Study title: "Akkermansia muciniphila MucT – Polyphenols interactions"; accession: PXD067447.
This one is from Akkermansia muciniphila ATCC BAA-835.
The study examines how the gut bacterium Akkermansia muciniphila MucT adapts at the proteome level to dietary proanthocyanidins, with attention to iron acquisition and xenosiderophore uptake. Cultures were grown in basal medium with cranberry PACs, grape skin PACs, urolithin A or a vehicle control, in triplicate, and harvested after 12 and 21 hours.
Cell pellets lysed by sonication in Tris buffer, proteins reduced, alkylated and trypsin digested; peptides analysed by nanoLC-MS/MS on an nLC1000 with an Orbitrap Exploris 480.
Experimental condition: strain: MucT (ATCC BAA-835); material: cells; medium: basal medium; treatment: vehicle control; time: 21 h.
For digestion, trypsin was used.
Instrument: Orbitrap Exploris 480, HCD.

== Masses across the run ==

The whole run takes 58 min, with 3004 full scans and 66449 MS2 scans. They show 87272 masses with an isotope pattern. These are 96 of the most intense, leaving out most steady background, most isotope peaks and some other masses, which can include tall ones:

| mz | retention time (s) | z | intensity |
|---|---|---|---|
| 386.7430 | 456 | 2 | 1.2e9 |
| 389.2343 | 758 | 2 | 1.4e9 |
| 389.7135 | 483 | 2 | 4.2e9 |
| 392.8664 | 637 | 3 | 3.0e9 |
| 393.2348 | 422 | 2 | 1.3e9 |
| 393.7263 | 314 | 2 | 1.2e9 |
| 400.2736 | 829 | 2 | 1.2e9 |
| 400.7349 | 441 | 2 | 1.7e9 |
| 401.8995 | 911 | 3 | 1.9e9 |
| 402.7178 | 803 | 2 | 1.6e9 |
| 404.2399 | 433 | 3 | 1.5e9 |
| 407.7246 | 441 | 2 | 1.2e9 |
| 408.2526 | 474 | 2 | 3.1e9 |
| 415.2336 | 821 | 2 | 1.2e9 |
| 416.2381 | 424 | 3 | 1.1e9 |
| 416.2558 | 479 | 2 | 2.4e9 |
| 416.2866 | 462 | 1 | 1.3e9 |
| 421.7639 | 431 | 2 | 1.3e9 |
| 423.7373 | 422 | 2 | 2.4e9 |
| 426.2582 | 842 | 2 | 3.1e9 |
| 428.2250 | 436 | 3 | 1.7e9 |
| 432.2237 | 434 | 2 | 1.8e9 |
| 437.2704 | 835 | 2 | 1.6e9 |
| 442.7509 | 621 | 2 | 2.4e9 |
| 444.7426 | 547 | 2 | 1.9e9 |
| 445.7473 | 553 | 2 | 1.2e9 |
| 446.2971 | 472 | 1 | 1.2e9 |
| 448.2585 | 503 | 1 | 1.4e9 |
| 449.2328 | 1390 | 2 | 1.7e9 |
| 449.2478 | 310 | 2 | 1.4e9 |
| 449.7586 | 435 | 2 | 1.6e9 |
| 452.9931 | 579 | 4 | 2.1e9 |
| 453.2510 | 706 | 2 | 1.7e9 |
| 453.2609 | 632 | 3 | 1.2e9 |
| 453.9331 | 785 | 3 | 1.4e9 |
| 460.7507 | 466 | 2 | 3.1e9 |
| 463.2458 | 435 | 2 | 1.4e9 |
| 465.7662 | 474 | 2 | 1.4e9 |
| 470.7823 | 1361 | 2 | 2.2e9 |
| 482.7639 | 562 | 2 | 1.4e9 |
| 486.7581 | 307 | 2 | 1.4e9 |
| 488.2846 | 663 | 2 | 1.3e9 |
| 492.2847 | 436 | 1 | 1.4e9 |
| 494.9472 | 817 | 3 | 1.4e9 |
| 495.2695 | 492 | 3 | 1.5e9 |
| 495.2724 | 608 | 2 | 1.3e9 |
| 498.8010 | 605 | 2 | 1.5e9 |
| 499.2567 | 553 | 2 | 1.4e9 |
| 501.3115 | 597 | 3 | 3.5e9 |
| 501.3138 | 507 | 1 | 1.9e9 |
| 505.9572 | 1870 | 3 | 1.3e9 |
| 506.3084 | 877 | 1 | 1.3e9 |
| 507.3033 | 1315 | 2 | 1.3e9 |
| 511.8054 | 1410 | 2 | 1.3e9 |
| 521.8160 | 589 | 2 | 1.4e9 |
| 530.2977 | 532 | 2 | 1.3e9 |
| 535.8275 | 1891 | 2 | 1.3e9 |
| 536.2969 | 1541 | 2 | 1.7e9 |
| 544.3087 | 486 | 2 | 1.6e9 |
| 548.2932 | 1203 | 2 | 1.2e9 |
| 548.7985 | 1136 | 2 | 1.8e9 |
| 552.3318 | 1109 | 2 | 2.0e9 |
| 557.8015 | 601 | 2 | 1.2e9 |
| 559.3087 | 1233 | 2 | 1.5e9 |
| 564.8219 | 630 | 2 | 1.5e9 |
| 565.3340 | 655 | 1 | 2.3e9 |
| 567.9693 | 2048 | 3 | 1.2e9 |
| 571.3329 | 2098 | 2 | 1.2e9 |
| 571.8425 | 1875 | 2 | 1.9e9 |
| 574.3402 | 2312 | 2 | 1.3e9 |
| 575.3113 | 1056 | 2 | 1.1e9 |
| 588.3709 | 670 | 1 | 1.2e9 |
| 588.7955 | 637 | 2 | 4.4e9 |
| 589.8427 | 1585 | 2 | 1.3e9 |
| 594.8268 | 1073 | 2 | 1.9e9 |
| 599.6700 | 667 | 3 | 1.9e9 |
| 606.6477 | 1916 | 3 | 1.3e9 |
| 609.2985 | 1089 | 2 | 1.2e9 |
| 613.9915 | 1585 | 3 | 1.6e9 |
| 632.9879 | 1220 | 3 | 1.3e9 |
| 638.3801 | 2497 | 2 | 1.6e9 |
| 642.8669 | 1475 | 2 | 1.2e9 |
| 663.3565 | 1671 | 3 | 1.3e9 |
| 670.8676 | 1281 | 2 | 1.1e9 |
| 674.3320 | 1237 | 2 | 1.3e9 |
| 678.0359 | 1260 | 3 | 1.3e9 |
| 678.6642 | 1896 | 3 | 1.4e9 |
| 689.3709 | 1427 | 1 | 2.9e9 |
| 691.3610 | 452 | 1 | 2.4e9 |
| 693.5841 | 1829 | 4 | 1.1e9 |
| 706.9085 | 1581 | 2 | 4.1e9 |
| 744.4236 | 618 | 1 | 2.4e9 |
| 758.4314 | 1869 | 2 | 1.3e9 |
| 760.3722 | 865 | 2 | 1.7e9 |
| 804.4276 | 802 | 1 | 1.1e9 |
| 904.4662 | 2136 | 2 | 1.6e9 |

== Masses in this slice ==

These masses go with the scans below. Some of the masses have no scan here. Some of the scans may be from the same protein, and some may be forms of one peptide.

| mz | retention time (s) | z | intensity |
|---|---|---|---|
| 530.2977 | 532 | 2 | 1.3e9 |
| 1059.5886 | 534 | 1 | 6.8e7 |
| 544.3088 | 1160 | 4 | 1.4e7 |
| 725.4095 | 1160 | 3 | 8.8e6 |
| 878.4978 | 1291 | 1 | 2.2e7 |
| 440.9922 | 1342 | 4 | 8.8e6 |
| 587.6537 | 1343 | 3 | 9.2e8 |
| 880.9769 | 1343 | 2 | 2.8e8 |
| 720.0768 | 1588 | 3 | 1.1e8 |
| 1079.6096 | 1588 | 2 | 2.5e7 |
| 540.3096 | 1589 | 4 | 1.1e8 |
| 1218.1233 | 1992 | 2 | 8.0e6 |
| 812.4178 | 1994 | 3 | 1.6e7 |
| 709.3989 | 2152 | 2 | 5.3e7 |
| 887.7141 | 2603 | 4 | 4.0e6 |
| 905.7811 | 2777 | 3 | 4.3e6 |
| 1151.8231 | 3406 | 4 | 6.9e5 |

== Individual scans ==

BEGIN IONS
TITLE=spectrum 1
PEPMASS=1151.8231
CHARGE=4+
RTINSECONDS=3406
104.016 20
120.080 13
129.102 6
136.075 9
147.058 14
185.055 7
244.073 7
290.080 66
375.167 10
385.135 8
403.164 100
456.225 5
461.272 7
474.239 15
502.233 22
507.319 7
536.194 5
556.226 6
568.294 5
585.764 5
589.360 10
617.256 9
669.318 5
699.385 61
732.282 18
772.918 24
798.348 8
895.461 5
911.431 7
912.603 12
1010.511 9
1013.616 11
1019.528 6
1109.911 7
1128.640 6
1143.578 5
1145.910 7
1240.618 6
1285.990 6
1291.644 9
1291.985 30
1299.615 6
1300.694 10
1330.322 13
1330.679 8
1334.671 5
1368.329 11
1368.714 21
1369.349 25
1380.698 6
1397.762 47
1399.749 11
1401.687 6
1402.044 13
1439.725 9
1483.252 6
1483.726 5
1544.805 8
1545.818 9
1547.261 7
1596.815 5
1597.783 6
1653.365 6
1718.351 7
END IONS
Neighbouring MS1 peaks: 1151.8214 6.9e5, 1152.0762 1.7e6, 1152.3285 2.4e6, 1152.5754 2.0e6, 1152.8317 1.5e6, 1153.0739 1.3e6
Assignments:
| m/z | ion |
|---|---|
| 120.080 | immonium F |
| 129.102 | y1-H2O |
| 136.075 | immonium Y |
| 147.058 | a1 |
| 290.080 | b2 |
| 375.167 | a3 |
| 385.135 | int PGDD |
| 403.164 | b3 |
| 461.272 | y5 |
| 474.239 | a4 |
| 502.233 | b4 |
| 507.319 | y10²⁺ |
| 536.194 | int NEYE |
| 568.294 | int PDLLE |
| 589.360 | y6 |
| 617.256 | b5 |
| 699.385 | y14²⁺ |
| 732.282 | b6 |
| 772.918 | y15²⁺ |
| 912.603 | y9 |
| 1013.616 | y10 |
| 1291.644 | y34³⁺ |
| 1291.985 | y34³⁺+i |
| 1300.694 | y13 |
| 1368.329 | y36³⁺ |
| 1397.762 | y14 |
| 1544.805 | y15 |
| 1545.818 | y15+i |
| 1547.261 | y27²⁺ |
| 1596.815 | y28²⁺ |
| 1653.365 | y29²⁺ |
Possible peptides: {"C(+71.04)DLVDDPDLLELVEMEIRELLNEYEFPGDDTPIIKGSAVK": 0.40}

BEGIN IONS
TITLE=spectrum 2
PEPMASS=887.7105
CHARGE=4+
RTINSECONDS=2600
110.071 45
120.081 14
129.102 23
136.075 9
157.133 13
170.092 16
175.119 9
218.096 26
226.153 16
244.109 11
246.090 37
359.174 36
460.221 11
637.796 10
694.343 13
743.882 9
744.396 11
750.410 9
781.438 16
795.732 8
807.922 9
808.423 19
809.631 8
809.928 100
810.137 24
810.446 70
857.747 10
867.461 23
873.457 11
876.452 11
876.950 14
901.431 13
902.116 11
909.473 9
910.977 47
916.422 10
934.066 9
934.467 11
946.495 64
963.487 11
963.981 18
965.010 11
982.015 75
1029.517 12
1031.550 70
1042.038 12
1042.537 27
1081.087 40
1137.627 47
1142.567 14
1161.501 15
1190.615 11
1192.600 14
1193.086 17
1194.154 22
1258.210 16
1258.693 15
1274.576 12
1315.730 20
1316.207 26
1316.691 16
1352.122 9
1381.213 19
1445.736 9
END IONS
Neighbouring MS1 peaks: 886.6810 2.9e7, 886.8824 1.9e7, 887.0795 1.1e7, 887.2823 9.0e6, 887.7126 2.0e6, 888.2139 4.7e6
Assignments:
| m/z | ion |
|---|---|
| 110.071 | immonium H |
| 175.119 | y1 |
| 218.096 | a2 |
| 246.090 | b2 |
| 359.174 | b3 |
| 460.221 | b4 |
| 781.438 | y13²⁺ |
| 867.461 | y15²⁺ |
| 910.977 | y16²⁺ |
| 946.495 | y17²⁺ |
| 982.015 | y18²⁺ |
| 1031.550 | y19²⁺ |
| 1081.087 | y20²⁺ |
| 1137.627 | y21²⁺ |
| 1161.501 | b12 |
| 1194.154 | y22²⁺ |
| 1258.210 | y24²⁺ |
| 1274.576 | b13 |
| 1315.730 | y25²⁺ |
| 1381.213 | y26²⁺ |
Possible peptides: {"NMITGAAQMDGAILVVAASDGPMPQTREHILLAR": 0.90}

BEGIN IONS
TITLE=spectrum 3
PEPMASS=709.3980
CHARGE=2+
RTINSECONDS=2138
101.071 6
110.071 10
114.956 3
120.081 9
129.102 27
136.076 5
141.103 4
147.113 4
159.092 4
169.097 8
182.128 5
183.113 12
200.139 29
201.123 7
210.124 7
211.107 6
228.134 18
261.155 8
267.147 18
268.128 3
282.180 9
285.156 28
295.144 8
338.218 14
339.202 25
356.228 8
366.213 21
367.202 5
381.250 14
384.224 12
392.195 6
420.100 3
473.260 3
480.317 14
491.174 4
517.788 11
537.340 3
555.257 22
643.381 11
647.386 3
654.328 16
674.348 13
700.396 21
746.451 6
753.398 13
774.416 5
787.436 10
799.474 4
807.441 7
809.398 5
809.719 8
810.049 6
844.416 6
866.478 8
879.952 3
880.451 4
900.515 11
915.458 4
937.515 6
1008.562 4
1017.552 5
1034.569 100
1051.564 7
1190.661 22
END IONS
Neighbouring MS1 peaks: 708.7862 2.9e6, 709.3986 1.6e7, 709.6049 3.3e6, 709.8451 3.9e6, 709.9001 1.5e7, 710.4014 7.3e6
Assignments:
| m/z | ion |
|---|---|
| 101.071 | a1 |
| 129.102 | y1-H2O |
| 136.076 | immonium Y |
| 141.103 | int PA-CO |
| 147.113 | y1 |
| 169.097 | int PA |
| 200.139 | a2 |
| 210.124 | b2-H2O |
| 211.107 | b2-NH3 |
| 228.134 | b2 |
| 261.155 | y2 |
| 267.147 | b3-H2O |
| 268.128 | b3-NH3 |
| 282.180 | int PAI |
| 285.156 | b3 |
| 356.228 | a4 |
| 366.213 | b4-H2O |
| 381.250 | int VPAI |
| 384.224 | b4 |
| 392.195 | y3 |
| 480.317 | int PAIVV |
| 517.788 | y9²⁺ |
| 555.257 | y4 |
| 643.381 | int PAIVVY |
| 647.386 | b7-H2O |
| 654.328 | y5 |
| 700.396 | precursor-H2O²⁺ |
| 746.451 | b8-H2O |
| 753.398 | y6 |
| 866.478 | y7 |
| 937.515 | y8 |
| 1017.552 | y9-NH3 |
| 1034.569 | y9 |
| 1190.661 | y11 |
Possible peptides: {"QVGVPAIVVYMNK": 0.99}

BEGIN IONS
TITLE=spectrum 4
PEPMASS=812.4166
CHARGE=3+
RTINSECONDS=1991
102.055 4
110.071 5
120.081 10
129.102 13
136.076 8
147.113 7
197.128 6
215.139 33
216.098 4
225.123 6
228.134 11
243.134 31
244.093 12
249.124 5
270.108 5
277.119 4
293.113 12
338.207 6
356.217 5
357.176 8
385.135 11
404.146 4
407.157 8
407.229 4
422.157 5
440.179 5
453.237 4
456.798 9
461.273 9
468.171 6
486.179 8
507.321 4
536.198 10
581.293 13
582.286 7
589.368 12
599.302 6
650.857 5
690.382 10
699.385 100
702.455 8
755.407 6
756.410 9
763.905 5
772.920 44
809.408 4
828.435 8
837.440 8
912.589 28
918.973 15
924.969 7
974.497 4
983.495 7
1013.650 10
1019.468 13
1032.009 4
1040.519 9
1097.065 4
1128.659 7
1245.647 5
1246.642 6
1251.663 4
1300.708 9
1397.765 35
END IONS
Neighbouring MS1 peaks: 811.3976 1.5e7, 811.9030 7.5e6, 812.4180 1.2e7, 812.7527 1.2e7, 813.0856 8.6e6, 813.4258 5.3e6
Assignments:
| m/z | ion |
|---|---|
| 102.055 | a1 |
| 120.081 | immonium F |
| 129.102 | y1-H2O |
| 136.076 | immonium Y |
| 147.113 | y1 |
| 215.139 | a2 |
| 216.098 | int GSA |
| 225.123 | b2-H2O |
| 228.134 | int LN |
| 243.134 | b2 |
| 244.093 | int NE |
| 249.124 | int EF-CO |
| 270.108 | int PGD |
| 277.119 | int EF |
| 293.113 | int EY |
| 338.207 | b3-H2O |
| 356.217 | b3 |
| 357.176 | int LNE |
| 385.135 | int PGDD |
| 404.146 | int EYE-H2O |
| 407.157 | int NEY |
| 422.157 | int EYE |
| 440.179 | int YEF |
| 453.237 | b4-NH3 |
| 456.798 | y9²⁺ |
| 461.273 | y5 |
| 486.179 | int PGDDT |
| 507.321 | y10²⁺ |
| 536.198 | int NEYE |
| 581.293 | b5-H2O |
| 582.286 | b5-NH3 |
| 589.368 | y6 |
| 599.302 | b5 |
| 650.857 | y13²⁺ |
| 690.382 | y14-H2O²⁺ |
| 699.385 | y14²⁺ |
| 702.455 | y7 |
| 763.905 | y15-H2O²⁺ |
| 772.920 | y15²⁺ |
| 828.435 | y16-H2O²⁺ |
| 837.440 | y16²⁺ |
| 912.589 | y9 |
| 918.973 | y17²⁺ |
| 974.497 | y18-H2O²⁺ |
| 983.495 | y18²⁺ |
| 1013.650 | y10 |
| 1032.009 | y19-NH3²⁺ |
| 1040.519 | y19²⁺ |
| 1097.065 | y20²⁺ |
| 1128.659 | y11 |
| 1300.708 | y13 |
| 1397.765 | y14 |
Possible peptides: {"ELLNEYEFPGDDTPIIKGSAVK": 0.99}

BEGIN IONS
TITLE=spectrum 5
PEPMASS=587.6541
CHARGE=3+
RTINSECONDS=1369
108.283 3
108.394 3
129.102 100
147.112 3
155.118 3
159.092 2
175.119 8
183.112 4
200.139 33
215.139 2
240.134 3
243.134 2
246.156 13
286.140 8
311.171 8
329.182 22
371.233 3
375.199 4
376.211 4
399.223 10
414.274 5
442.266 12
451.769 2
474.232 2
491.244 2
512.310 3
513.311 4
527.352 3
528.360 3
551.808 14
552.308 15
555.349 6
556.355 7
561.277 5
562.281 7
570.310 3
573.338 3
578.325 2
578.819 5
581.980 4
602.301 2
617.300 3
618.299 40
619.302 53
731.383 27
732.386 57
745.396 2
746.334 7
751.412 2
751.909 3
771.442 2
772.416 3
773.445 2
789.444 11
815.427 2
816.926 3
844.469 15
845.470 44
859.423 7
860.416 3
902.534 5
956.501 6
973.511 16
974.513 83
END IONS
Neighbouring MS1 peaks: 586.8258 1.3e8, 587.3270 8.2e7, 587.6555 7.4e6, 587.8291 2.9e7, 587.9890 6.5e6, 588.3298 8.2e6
Assignments:
| m/z | ion |
|---|---|
| 129.102 | y1-H2O |
| 147.112 | y1 |
| 451.769 | y8²⁺ |
| 491.244 | y4 |
| 581.980 | precursor-NH3³⁺ |
| 617.300 | b5 |
| 746.334 | b6 |
| 751.412 | y13²⁺ |
| 751.909 | y13²⁺+i |
| 771.442 | y7-H2O |
| 772.416 | y7-NH3 |
| 789.444 | y7 |
| 816.926 | y14²⁺ |
| 859.423 | b7 |
| 902.534 | y8 |
Possible peptides: {"KMEEVEIIGIKDTQK": 0.90}

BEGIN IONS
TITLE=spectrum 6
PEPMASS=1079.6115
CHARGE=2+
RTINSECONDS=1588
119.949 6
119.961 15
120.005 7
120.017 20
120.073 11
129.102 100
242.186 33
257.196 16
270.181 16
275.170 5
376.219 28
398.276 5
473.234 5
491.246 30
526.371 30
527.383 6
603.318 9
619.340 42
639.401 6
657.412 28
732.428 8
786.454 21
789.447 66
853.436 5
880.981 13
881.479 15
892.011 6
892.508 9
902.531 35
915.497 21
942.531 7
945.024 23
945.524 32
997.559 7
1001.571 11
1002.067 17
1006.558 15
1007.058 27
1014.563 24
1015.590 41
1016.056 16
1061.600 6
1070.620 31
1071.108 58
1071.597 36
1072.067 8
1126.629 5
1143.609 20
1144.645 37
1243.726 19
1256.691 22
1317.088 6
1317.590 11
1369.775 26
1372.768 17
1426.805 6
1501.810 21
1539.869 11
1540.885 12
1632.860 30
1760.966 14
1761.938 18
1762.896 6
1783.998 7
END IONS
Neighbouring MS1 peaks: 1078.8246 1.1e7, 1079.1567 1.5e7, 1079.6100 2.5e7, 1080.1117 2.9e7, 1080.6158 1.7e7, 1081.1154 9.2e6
Relative to scan 5, the neutral mass is about 397.27 Da heavier. Recurring here: scan 5's y4, y7 and y8. Moved by the same mass: that scan's b5 to 1014.563 (b9 here), b6 to 1143.609 (b10 here), b7 to 1256.691 (b11 here).
Assignments:
| m/z | ion |
|---|---|
| 129.102 | a2 |
| 242.186 | a3 |
| 257.196 | int KK |
| 270.181 | b3 |
| 275.170 | y2 |
| 376.219 | y3 |
| 398.276 | b4 |
| 473.234 | y4-H2O |
| 491.246 | y4 |
| 526.371 | b5 |
| 619.340 | y5 |
| 639.401 | b6-H2O |
| 657.412 | b6 |
| 732.428 | y6 |
| 786.454 | b7 |
| 789.447 | y7 |
| 880.981 | y15²⁺ |
| 881.479 | y15²⁺+i |
| 892.011 | b16²⁺ |
| 892.508 | b16²⁺+i |
| 902.531 | y8 |
| 915.497 | b8 |
| 942.531 | b17²⁺ |
| 945.024 | y16²⁺ |
| 945.524 | y16²⁺+i |
| 1001.571 | y17²⁺ |
| 1002.067 | y17²⁺+i |
| 1006.558 | b18²⁺ |
| 1007.058 | b18²⁺+i |
| 1014.563 | b9 |
| 1071.108 | precursor-NH3²⁺ |
| 1143.609 | b10 |
| 1243.726 | y11 |
| 1256.691 | b11 |
| 1369.775 | b12 |
| 1372.768 | y12 |
| 1426.805 | b13 |
| 1501.810 | y13 |
| 1539.869 | b14 |
| 1540.885 | b14+i |
| 1632.860 | y14 |
Possible peptides: {"GVIKKMEEVEIIGIKDTQK": 0.99}

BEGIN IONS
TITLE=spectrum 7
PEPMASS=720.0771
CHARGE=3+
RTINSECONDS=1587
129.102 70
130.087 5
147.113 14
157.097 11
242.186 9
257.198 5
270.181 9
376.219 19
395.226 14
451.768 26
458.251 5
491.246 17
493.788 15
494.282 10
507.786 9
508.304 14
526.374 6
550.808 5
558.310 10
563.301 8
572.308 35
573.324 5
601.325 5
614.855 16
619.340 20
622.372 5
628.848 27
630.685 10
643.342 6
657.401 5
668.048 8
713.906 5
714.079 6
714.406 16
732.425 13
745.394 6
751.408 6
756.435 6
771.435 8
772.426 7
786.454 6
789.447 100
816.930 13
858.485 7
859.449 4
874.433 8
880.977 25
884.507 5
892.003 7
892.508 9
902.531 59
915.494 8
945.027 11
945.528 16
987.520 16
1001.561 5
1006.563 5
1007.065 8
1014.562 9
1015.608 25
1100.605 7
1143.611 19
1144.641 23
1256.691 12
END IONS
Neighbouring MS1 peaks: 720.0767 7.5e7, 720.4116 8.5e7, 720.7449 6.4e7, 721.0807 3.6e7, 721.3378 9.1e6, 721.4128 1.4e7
The same neutral mass as scan 6, in a different charge state and at about the same time. The peaks in common include that scan's y4, y5, y6, y7, y8, y15²⁺, y16²⁺ and y17²⁺.
Assignments:
| m/z | ion |
|---|---|
| 129.102 | a2 |
| 130.087 | y1-NH3 |
| 147.113 | y1 |
| 157.097 | b2 |
| 242.186 | a3 |
| 257.198 | int KK |
| 270.181 | b3 |
| 376.219 | y3 |
| 395.226 | y7²⁺ |
| 451.768 | y8²⁺ |
| 458.251 | b8²⁺ |
| 491.246 | y4 |
| 507.786 | b9²⁺ |
| 526.374 | b5 |
| 563.301 | b10-H2O²⁺ |
| 572.308 | b10²⁺ |
| 601.325 | y5-H2O |
| 619.340 | y5 |
| 622.372 | y11²⁺ |
| 628.848 | b11²⁺ |
| 668.048 | y17³⁺ |
| 713.906 | b13²⁺ |
| 714.079 | precursor-H2O³⁺ |
| 714.406 | precursor-NH3³⁺ |
| 732.425 | y6 |
| 751.408 | y13²⁺ |
| 771.435 | y7-H2O |
| 772.426 | y7-NH3 |
| 786.454 | b7 |
| 789.447 | y7 |
| 816.930 | y14²⁺ |
| 880.977 | y15²⁺ |
| 892.003 | b16²⁺ |
| 892.508 | b16²⁺+i |
| 902.531 | y8 |
| 915.494 | b8 |
| 945.027 | y16²⁺ |
| 945.528 | y16²⁺+i |
| 1001.561 | y17²⁺ |
| 1006.563 | b18²⁺ |
| 1007.065 | b18²⁺+i |
| 1014.562 | b9 |
| 1015.608 | y9 |
| 1143.611 | b10 |
| 1256.691 | b11 |
Possible peptides: {"GVIKKMEEVEIIGIKDTQK": 0.99}

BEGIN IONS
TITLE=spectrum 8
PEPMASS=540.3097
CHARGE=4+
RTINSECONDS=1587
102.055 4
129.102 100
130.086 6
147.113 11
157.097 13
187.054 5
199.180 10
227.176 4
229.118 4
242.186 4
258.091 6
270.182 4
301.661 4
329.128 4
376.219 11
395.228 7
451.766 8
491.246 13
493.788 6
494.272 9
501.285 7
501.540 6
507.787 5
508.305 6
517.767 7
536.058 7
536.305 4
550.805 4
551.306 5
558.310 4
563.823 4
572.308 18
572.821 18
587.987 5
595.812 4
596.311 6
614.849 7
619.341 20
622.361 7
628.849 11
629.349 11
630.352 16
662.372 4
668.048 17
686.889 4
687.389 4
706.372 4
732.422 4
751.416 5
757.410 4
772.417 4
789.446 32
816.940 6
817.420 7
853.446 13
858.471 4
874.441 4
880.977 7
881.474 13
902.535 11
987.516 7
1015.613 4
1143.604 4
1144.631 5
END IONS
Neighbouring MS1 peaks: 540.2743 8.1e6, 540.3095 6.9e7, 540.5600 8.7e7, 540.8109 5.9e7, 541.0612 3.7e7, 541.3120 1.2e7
Same neutral mass as scan 7, at another charge and at about the same time. The peaks in common include scan 7's y8, y8²⁺, y9, y11²⁺, y13²⁺, y14²⁺, y15²⁺ and y17³⁺.
Assignments:
| m/z | ion |
|---|---|
| 102.055 | immonium E |
| 129.102 | a2 |
| 130.086 | y1-NH3 |
| 147.113 | y1 |
| 157.097 | b2 |
| 199.180 | int II-CO |
| 227.176 | int II |
| 229.118 | int EV |
| 242.186 | a3 |
| 270.182 | b3 |
| 301.661 | y5-NH3²⁺ |
| 376.219 | y3 |
| 395.228 | y7²⁺ |
| 451.766 | y8²⁺ |
| 491.246 | y4 |
| 501.285 | y17⁴⁺ |
| 501.540 | y17⁴⁺+i |
| 507.787 | b9²⁺ |
| 508.305 | y9²⁺ |
| 536.058 | precursor-NH3⁴⁺ |
| 536.305 | precursor-NH3⁴⁺+i |
| 563.823 | y10-H2O²⁺ |
| 572.308 | b10²⁺ |
| 619.341 | y5 |
| 622.361 | y11²⁺ |
| 628.849 | b11²⁺ |
| 629.349 | b11²⁺+i |
| 630.352 | y16³⁺ |
| 668.048 | y17³⁺ |
| 686.889 | y12²⁺ |
| 687.389 | y12²⁺+i |
| 732.422 | y6 |
| 751.416 | y13²⁺ |
| 772.417 | y7-NH3 |
| 789.446 | y7 |
| 816.940 | y14²⁺ |
| 880.977 | y15²⁺ |
| 881.474 | y15²⁺+i |
| 902.535 | y8 |
| 1015.613 | y9 |
| 1143.604 | b10 |
Possible peptides: {"GVIKKMEEVEIIGIKDTQK": 0.99}

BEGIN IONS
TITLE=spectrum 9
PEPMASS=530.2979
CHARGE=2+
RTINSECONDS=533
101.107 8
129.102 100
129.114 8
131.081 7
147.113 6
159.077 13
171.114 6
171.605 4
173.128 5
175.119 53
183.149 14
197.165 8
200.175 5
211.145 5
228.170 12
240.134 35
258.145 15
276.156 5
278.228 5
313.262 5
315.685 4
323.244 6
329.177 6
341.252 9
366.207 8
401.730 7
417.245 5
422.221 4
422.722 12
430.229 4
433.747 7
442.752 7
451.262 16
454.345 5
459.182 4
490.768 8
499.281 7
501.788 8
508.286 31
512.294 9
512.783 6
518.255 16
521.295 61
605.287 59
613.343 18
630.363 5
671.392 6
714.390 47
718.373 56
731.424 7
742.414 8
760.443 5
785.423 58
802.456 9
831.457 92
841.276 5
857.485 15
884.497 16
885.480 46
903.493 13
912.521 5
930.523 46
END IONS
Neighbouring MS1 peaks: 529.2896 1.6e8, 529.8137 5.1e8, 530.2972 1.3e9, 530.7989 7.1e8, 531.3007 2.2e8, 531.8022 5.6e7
Assignments:
| m/z | ion |
|---|---|
| 129.114 | immonium R |
| 131.081 | a2 |
| 159.077 | b2 |
| 171.114 | int VA |
| 175.119 | y1 |
| 240.134 | b3-H2O |
| 258.145 | b3 |
| 315.685 | y5²⁺ |
| 329.177 | b4 |
| 366.207 | y6²⁺ |
| 401.730 | y7²⁺ |
| 417.245 | y3 |
| 430.229 | b5 |
| 442.752 | y8-NH3²⁺ |
| 451.262 | y8²⁺ |
| 501.788 | y9²⁺ |
| 521.295 | precursor-H2O²⁺ |
| 613.343 | y5-NH3 |
| 630.363 | y5 |
| 714.390 | y6-NH3 |
| 731.424 | y6 |
| 785.423 | y7-NH3 |
| 802.456 | y7 |
| 857.485 | a9 |
| 884.497 | y8-NH3 |
| 885.480 | b9 |
Possible peptides: {"GTVATGRIER": 0.99}

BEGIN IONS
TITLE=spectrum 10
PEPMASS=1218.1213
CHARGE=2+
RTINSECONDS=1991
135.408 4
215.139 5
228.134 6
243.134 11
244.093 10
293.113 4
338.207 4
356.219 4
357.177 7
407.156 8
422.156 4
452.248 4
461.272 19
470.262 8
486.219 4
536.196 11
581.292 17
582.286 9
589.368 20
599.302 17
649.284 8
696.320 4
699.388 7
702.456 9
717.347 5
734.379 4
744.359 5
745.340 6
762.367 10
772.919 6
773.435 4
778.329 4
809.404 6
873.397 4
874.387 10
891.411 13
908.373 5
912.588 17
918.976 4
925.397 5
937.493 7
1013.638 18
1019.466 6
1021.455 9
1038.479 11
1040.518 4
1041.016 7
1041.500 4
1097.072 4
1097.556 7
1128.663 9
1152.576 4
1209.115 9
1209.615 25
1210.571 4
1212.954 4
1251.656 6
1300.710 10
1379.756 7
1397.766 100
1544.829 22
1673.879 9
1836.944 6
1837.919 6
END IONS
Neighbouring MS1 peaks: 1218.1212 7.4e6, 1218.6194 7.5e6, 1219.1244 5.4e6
The same neutral mass as scan 4, at another charge and at about the same time. Shared peaks include scan 4's y10, y11, y13, y14, y14²⁺, y15²⁺, y17²⁺ and y19²⁺.
Assignments:
| m/z | ion |
|---|---|
| 215.139 | a2 |
| 228.134 | int LN |
| 243.134 | b2 |
| 244.093 | int NE |
| 293.113 | int EY |
| 338.207 | b3-H2O |
| 356.219 | b3 |
| 357.177 | int LNE |
| 407.156 | int NEY |
| 422.156 | int EYE |
| 452.248 | b4-H2O |
| 461.272 | y5 |
| 470.262 | b4 |
| 536.196 | int NEYE |
| 581.292 | b5-H2O |
| 589.368 | y6 |
| 599.302 | b5 |
| 699.388 | y14²⁺ |
| 702.456 | y7 |
| 744.359 | b6-H2O |
| 745.340 | b6-NH3 |
| 762.367 | b6 |
| 772.919 | y15²⁺ |
| 873.397 | b7-H2O |
| 874.387 | b7-NH3 |
| 891.411 | b7 |
| 912.588 | y9 |
| 918.976 | y17²⁺ |
| 1013.638 | y10 |
| 1021.455 | b8-NH3 |
| 1038.479 | b8 |
| 1040.518 | y19²⁺ |
| 1041.016 | y19²⁺+i |
| 1128.663 | y11 |
| 1209.115 | precursor-H2O²⁺ |
| 1209.615 | precursor-NH3²⁺ |
| 1300.710 | y13 |
| 1379.756 | y14-H2O |
| 1397.766 | y14 |
| 1544.829 | y15 |
| 1673.879 | y16 |
| 1836.944 | y17 |
Possible peptides: {"ELLNEYEFPGDDTPIIKGSAVK": 0.99}

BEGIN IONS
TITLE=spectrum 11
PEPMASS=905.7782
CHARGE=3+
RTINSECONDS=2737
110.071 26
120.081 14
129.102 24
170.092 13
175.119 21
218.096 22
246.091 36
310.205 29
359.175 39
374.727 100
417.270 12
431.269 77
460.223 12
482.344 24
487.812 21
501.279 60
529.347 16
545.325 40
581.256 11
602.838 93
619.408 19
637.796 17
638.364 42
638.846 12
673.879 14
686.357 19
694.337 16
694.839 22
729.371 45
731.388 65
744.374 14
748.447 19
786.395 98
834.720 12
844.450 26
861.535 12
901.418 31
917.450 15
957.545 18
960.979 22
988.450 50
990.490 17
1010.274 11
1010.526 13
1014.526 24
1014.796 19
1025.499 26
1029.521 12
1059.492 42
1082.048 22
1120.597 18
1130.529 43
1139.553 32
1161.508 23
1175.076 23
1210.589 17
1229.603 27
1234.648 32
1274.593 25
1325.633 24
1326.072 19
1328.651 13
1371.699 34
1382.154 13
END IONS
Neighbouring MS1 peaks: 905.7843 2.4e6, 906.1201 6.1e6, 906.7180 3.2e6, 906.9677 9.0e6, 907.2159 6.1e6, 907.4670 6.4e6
Against scan 2, this peptide measures about 832.50 Da lighter. Shared peaks include that scan's b2, b3, b4, b12, b13 and y1.
Assignments:
| m/z | ion |
|---|---|
| 175.119 | y1 |
| 218.096 | a2 |
| 246.091 | b2 |
| 359.175 | b3 |
| 460.223 | b4 |
| 501.279 | y4 |
| 729.371 | y6 |
| 786.395 | y7 |
| 901.418 | y8 |
| 988.450 | y9 |
| 1059.492 | y10 |
| 1130.529 | y11 |
| 1161.508 | b12 |
| 1229.603 | y12 |
| 1274.593 | b13 |
| 1328.651 | y13 |
Possible peptides: {"NMITGAAQMDGAILVVAASDGPMPQTR": 0.99}
Further peaks fit a co-eluting peptide: RVILHELLDDAADLESFDTVHNYIAEDQIIR (4+), giving b4 482.344, y4 529.347, b5 619.408, b6 748.447, y7 844.450, b7 861.535, y9 1120.597, y10 1234.648, y11 1371.699

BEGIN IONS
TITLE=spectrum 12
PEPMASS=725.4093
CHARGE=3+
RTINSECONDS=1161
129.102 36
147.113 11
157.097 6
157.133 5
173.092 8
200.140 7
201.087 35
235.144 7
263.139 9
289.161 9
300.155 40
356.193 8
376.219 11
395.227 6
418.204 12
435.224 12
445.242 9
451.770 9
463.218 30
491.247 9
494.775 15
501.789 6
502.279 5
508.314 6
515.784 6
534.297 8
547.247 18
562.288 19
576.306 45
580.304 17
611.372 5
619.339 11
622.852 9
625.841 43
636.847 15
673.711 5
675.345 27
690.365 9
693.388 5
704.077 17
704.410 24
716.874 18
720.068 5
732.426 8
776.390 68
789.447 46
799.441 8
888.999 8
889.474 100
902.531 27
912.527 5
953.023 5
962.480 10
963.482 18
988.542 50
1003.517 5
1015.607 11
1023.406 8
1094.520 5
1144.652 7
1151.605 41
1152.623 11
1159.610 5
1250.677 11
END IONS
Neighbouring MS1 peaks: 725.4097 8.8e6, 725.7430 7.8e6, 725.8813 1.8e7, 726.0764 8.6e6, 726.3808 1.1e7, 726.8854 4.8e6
Compared with scan 8, the neutral mass is about 16.00 Da heavier. Shared peaks include that scan's y5, y6, y7, y7²⁺, y8, y8²⁺, y9 and y9²⁺. Shifted by that mass, divided by the ion's charge: that scan's b9²⁺ to 515.784, b10 to 1159.610, b10²⁺ to 580.304, b11²⁺ to 636.847.
Assignments:
| m/z | ion |
|---|---|
| 129.102 | a2 |
| 147.113 | y1 |
| 157.097 | b2 |
| 376.219 | y3 |
| 395.227 | y7²⁺ |
| 451.770 | y8²⁺ |
| 491.247 | y4 |
| 508.314 | y9²⁺ |
| 515.784 | b9²⁺ |
| 580.304 | b10²⁺ |
| 619.339 | y5 |
| 636.847 | b11²⁺ |
| 693.388 | b12²⁺ |
| 704.077 | precursor-CH4SO³⁺ |
| 704.410 | precursor-CH4SO³⁺+i |
| 732.426 | y6 |
| 789.447 | y7 |
| 902.531 | y8 |
| 953.023 | y16²⁺ |
| 1015.607 | y9 |
| 1144.652 | y10 |
| 1159.610 | b10 |
Possible peptides: {"GVIKKM(+15.99)EEVEIIGIKDTQK": 0.99}
Further peaks fit a co-eluting peptide: AEVYVLTKEEGGR (2+), giving b2 201.087, y3 289.161, b3 300.155, y4 418.204, b4 463.218, y5 547.247, b5 562.288, y6 675.345, y7 776.390, y8 889.474, y9 988.542, y10 1151.605, y11 1250.677

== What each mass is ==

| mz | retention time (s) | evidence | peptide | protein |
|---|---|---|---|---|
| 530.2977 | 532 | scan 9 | GTVATGRIER | tuf |
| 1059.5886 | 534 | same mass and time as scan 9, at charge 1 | GTVATGRIER | tuf |
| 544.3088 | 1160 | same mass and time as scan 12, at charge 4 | GVIKKM(+15.99)EEVEIIGIKDTQK | tuf |
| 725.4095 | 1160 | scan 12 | GVIKKM(+15.99)EEVEIIGIKDTQK | tuf |
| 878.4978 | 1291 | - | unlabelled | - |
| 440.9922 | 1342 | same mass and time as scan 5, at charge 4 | KMEEVEIIGIKDTQK | tuf |
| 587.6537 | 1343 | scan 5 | KMEEVEIIGIKDTQK | tuf |
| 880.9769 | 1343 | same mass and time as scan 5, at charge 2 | KMEEVEIIGIKDTQK | tuf |
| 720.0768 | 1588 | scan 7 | GVIKKMEEVEIIGIKDTQK | tuf |
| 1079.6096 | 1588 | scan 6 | GVIKKMEEVEIIGIKDTQK | tuf |
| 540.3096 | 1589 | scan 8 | GVIKKMEEVEIIGIKDTQK | tuf |
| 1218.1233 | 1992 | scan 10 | ELLNEYEFPGDDTPIIKGSAVK | tuf |
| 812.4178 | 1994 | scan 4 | ELLNEYEFPGDDTPIIKGSAVK | tuf |
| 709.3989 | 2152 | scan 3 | QVGVPAIVVYMNK | tuf |
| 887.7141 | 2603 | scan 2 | NMITGAAQMDGAILVVAASDGPMPQTREHILLAR | tuf |
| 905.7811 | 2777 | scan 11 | NMITGAAQMDGAILVVAASDGPMPQTR | tuf |
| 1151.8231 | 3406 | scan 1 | C(+71.04)DLVDDPDLLELVEMEIRELLNEYEFPGDDTPIIKGSAVK (only a guess) | tuf, if the peptide is right |

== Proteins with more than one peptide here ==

- Scans 2, 3, 4, 5, 6, 7, 8, 9, 10, 11 and 12: 7 peptides of Elongation factor Tu (tuf, B2UQY9). These scans cover residues 91-137, 156-177 and 225-253 of its 394 residues. Scan 1 may belong here too.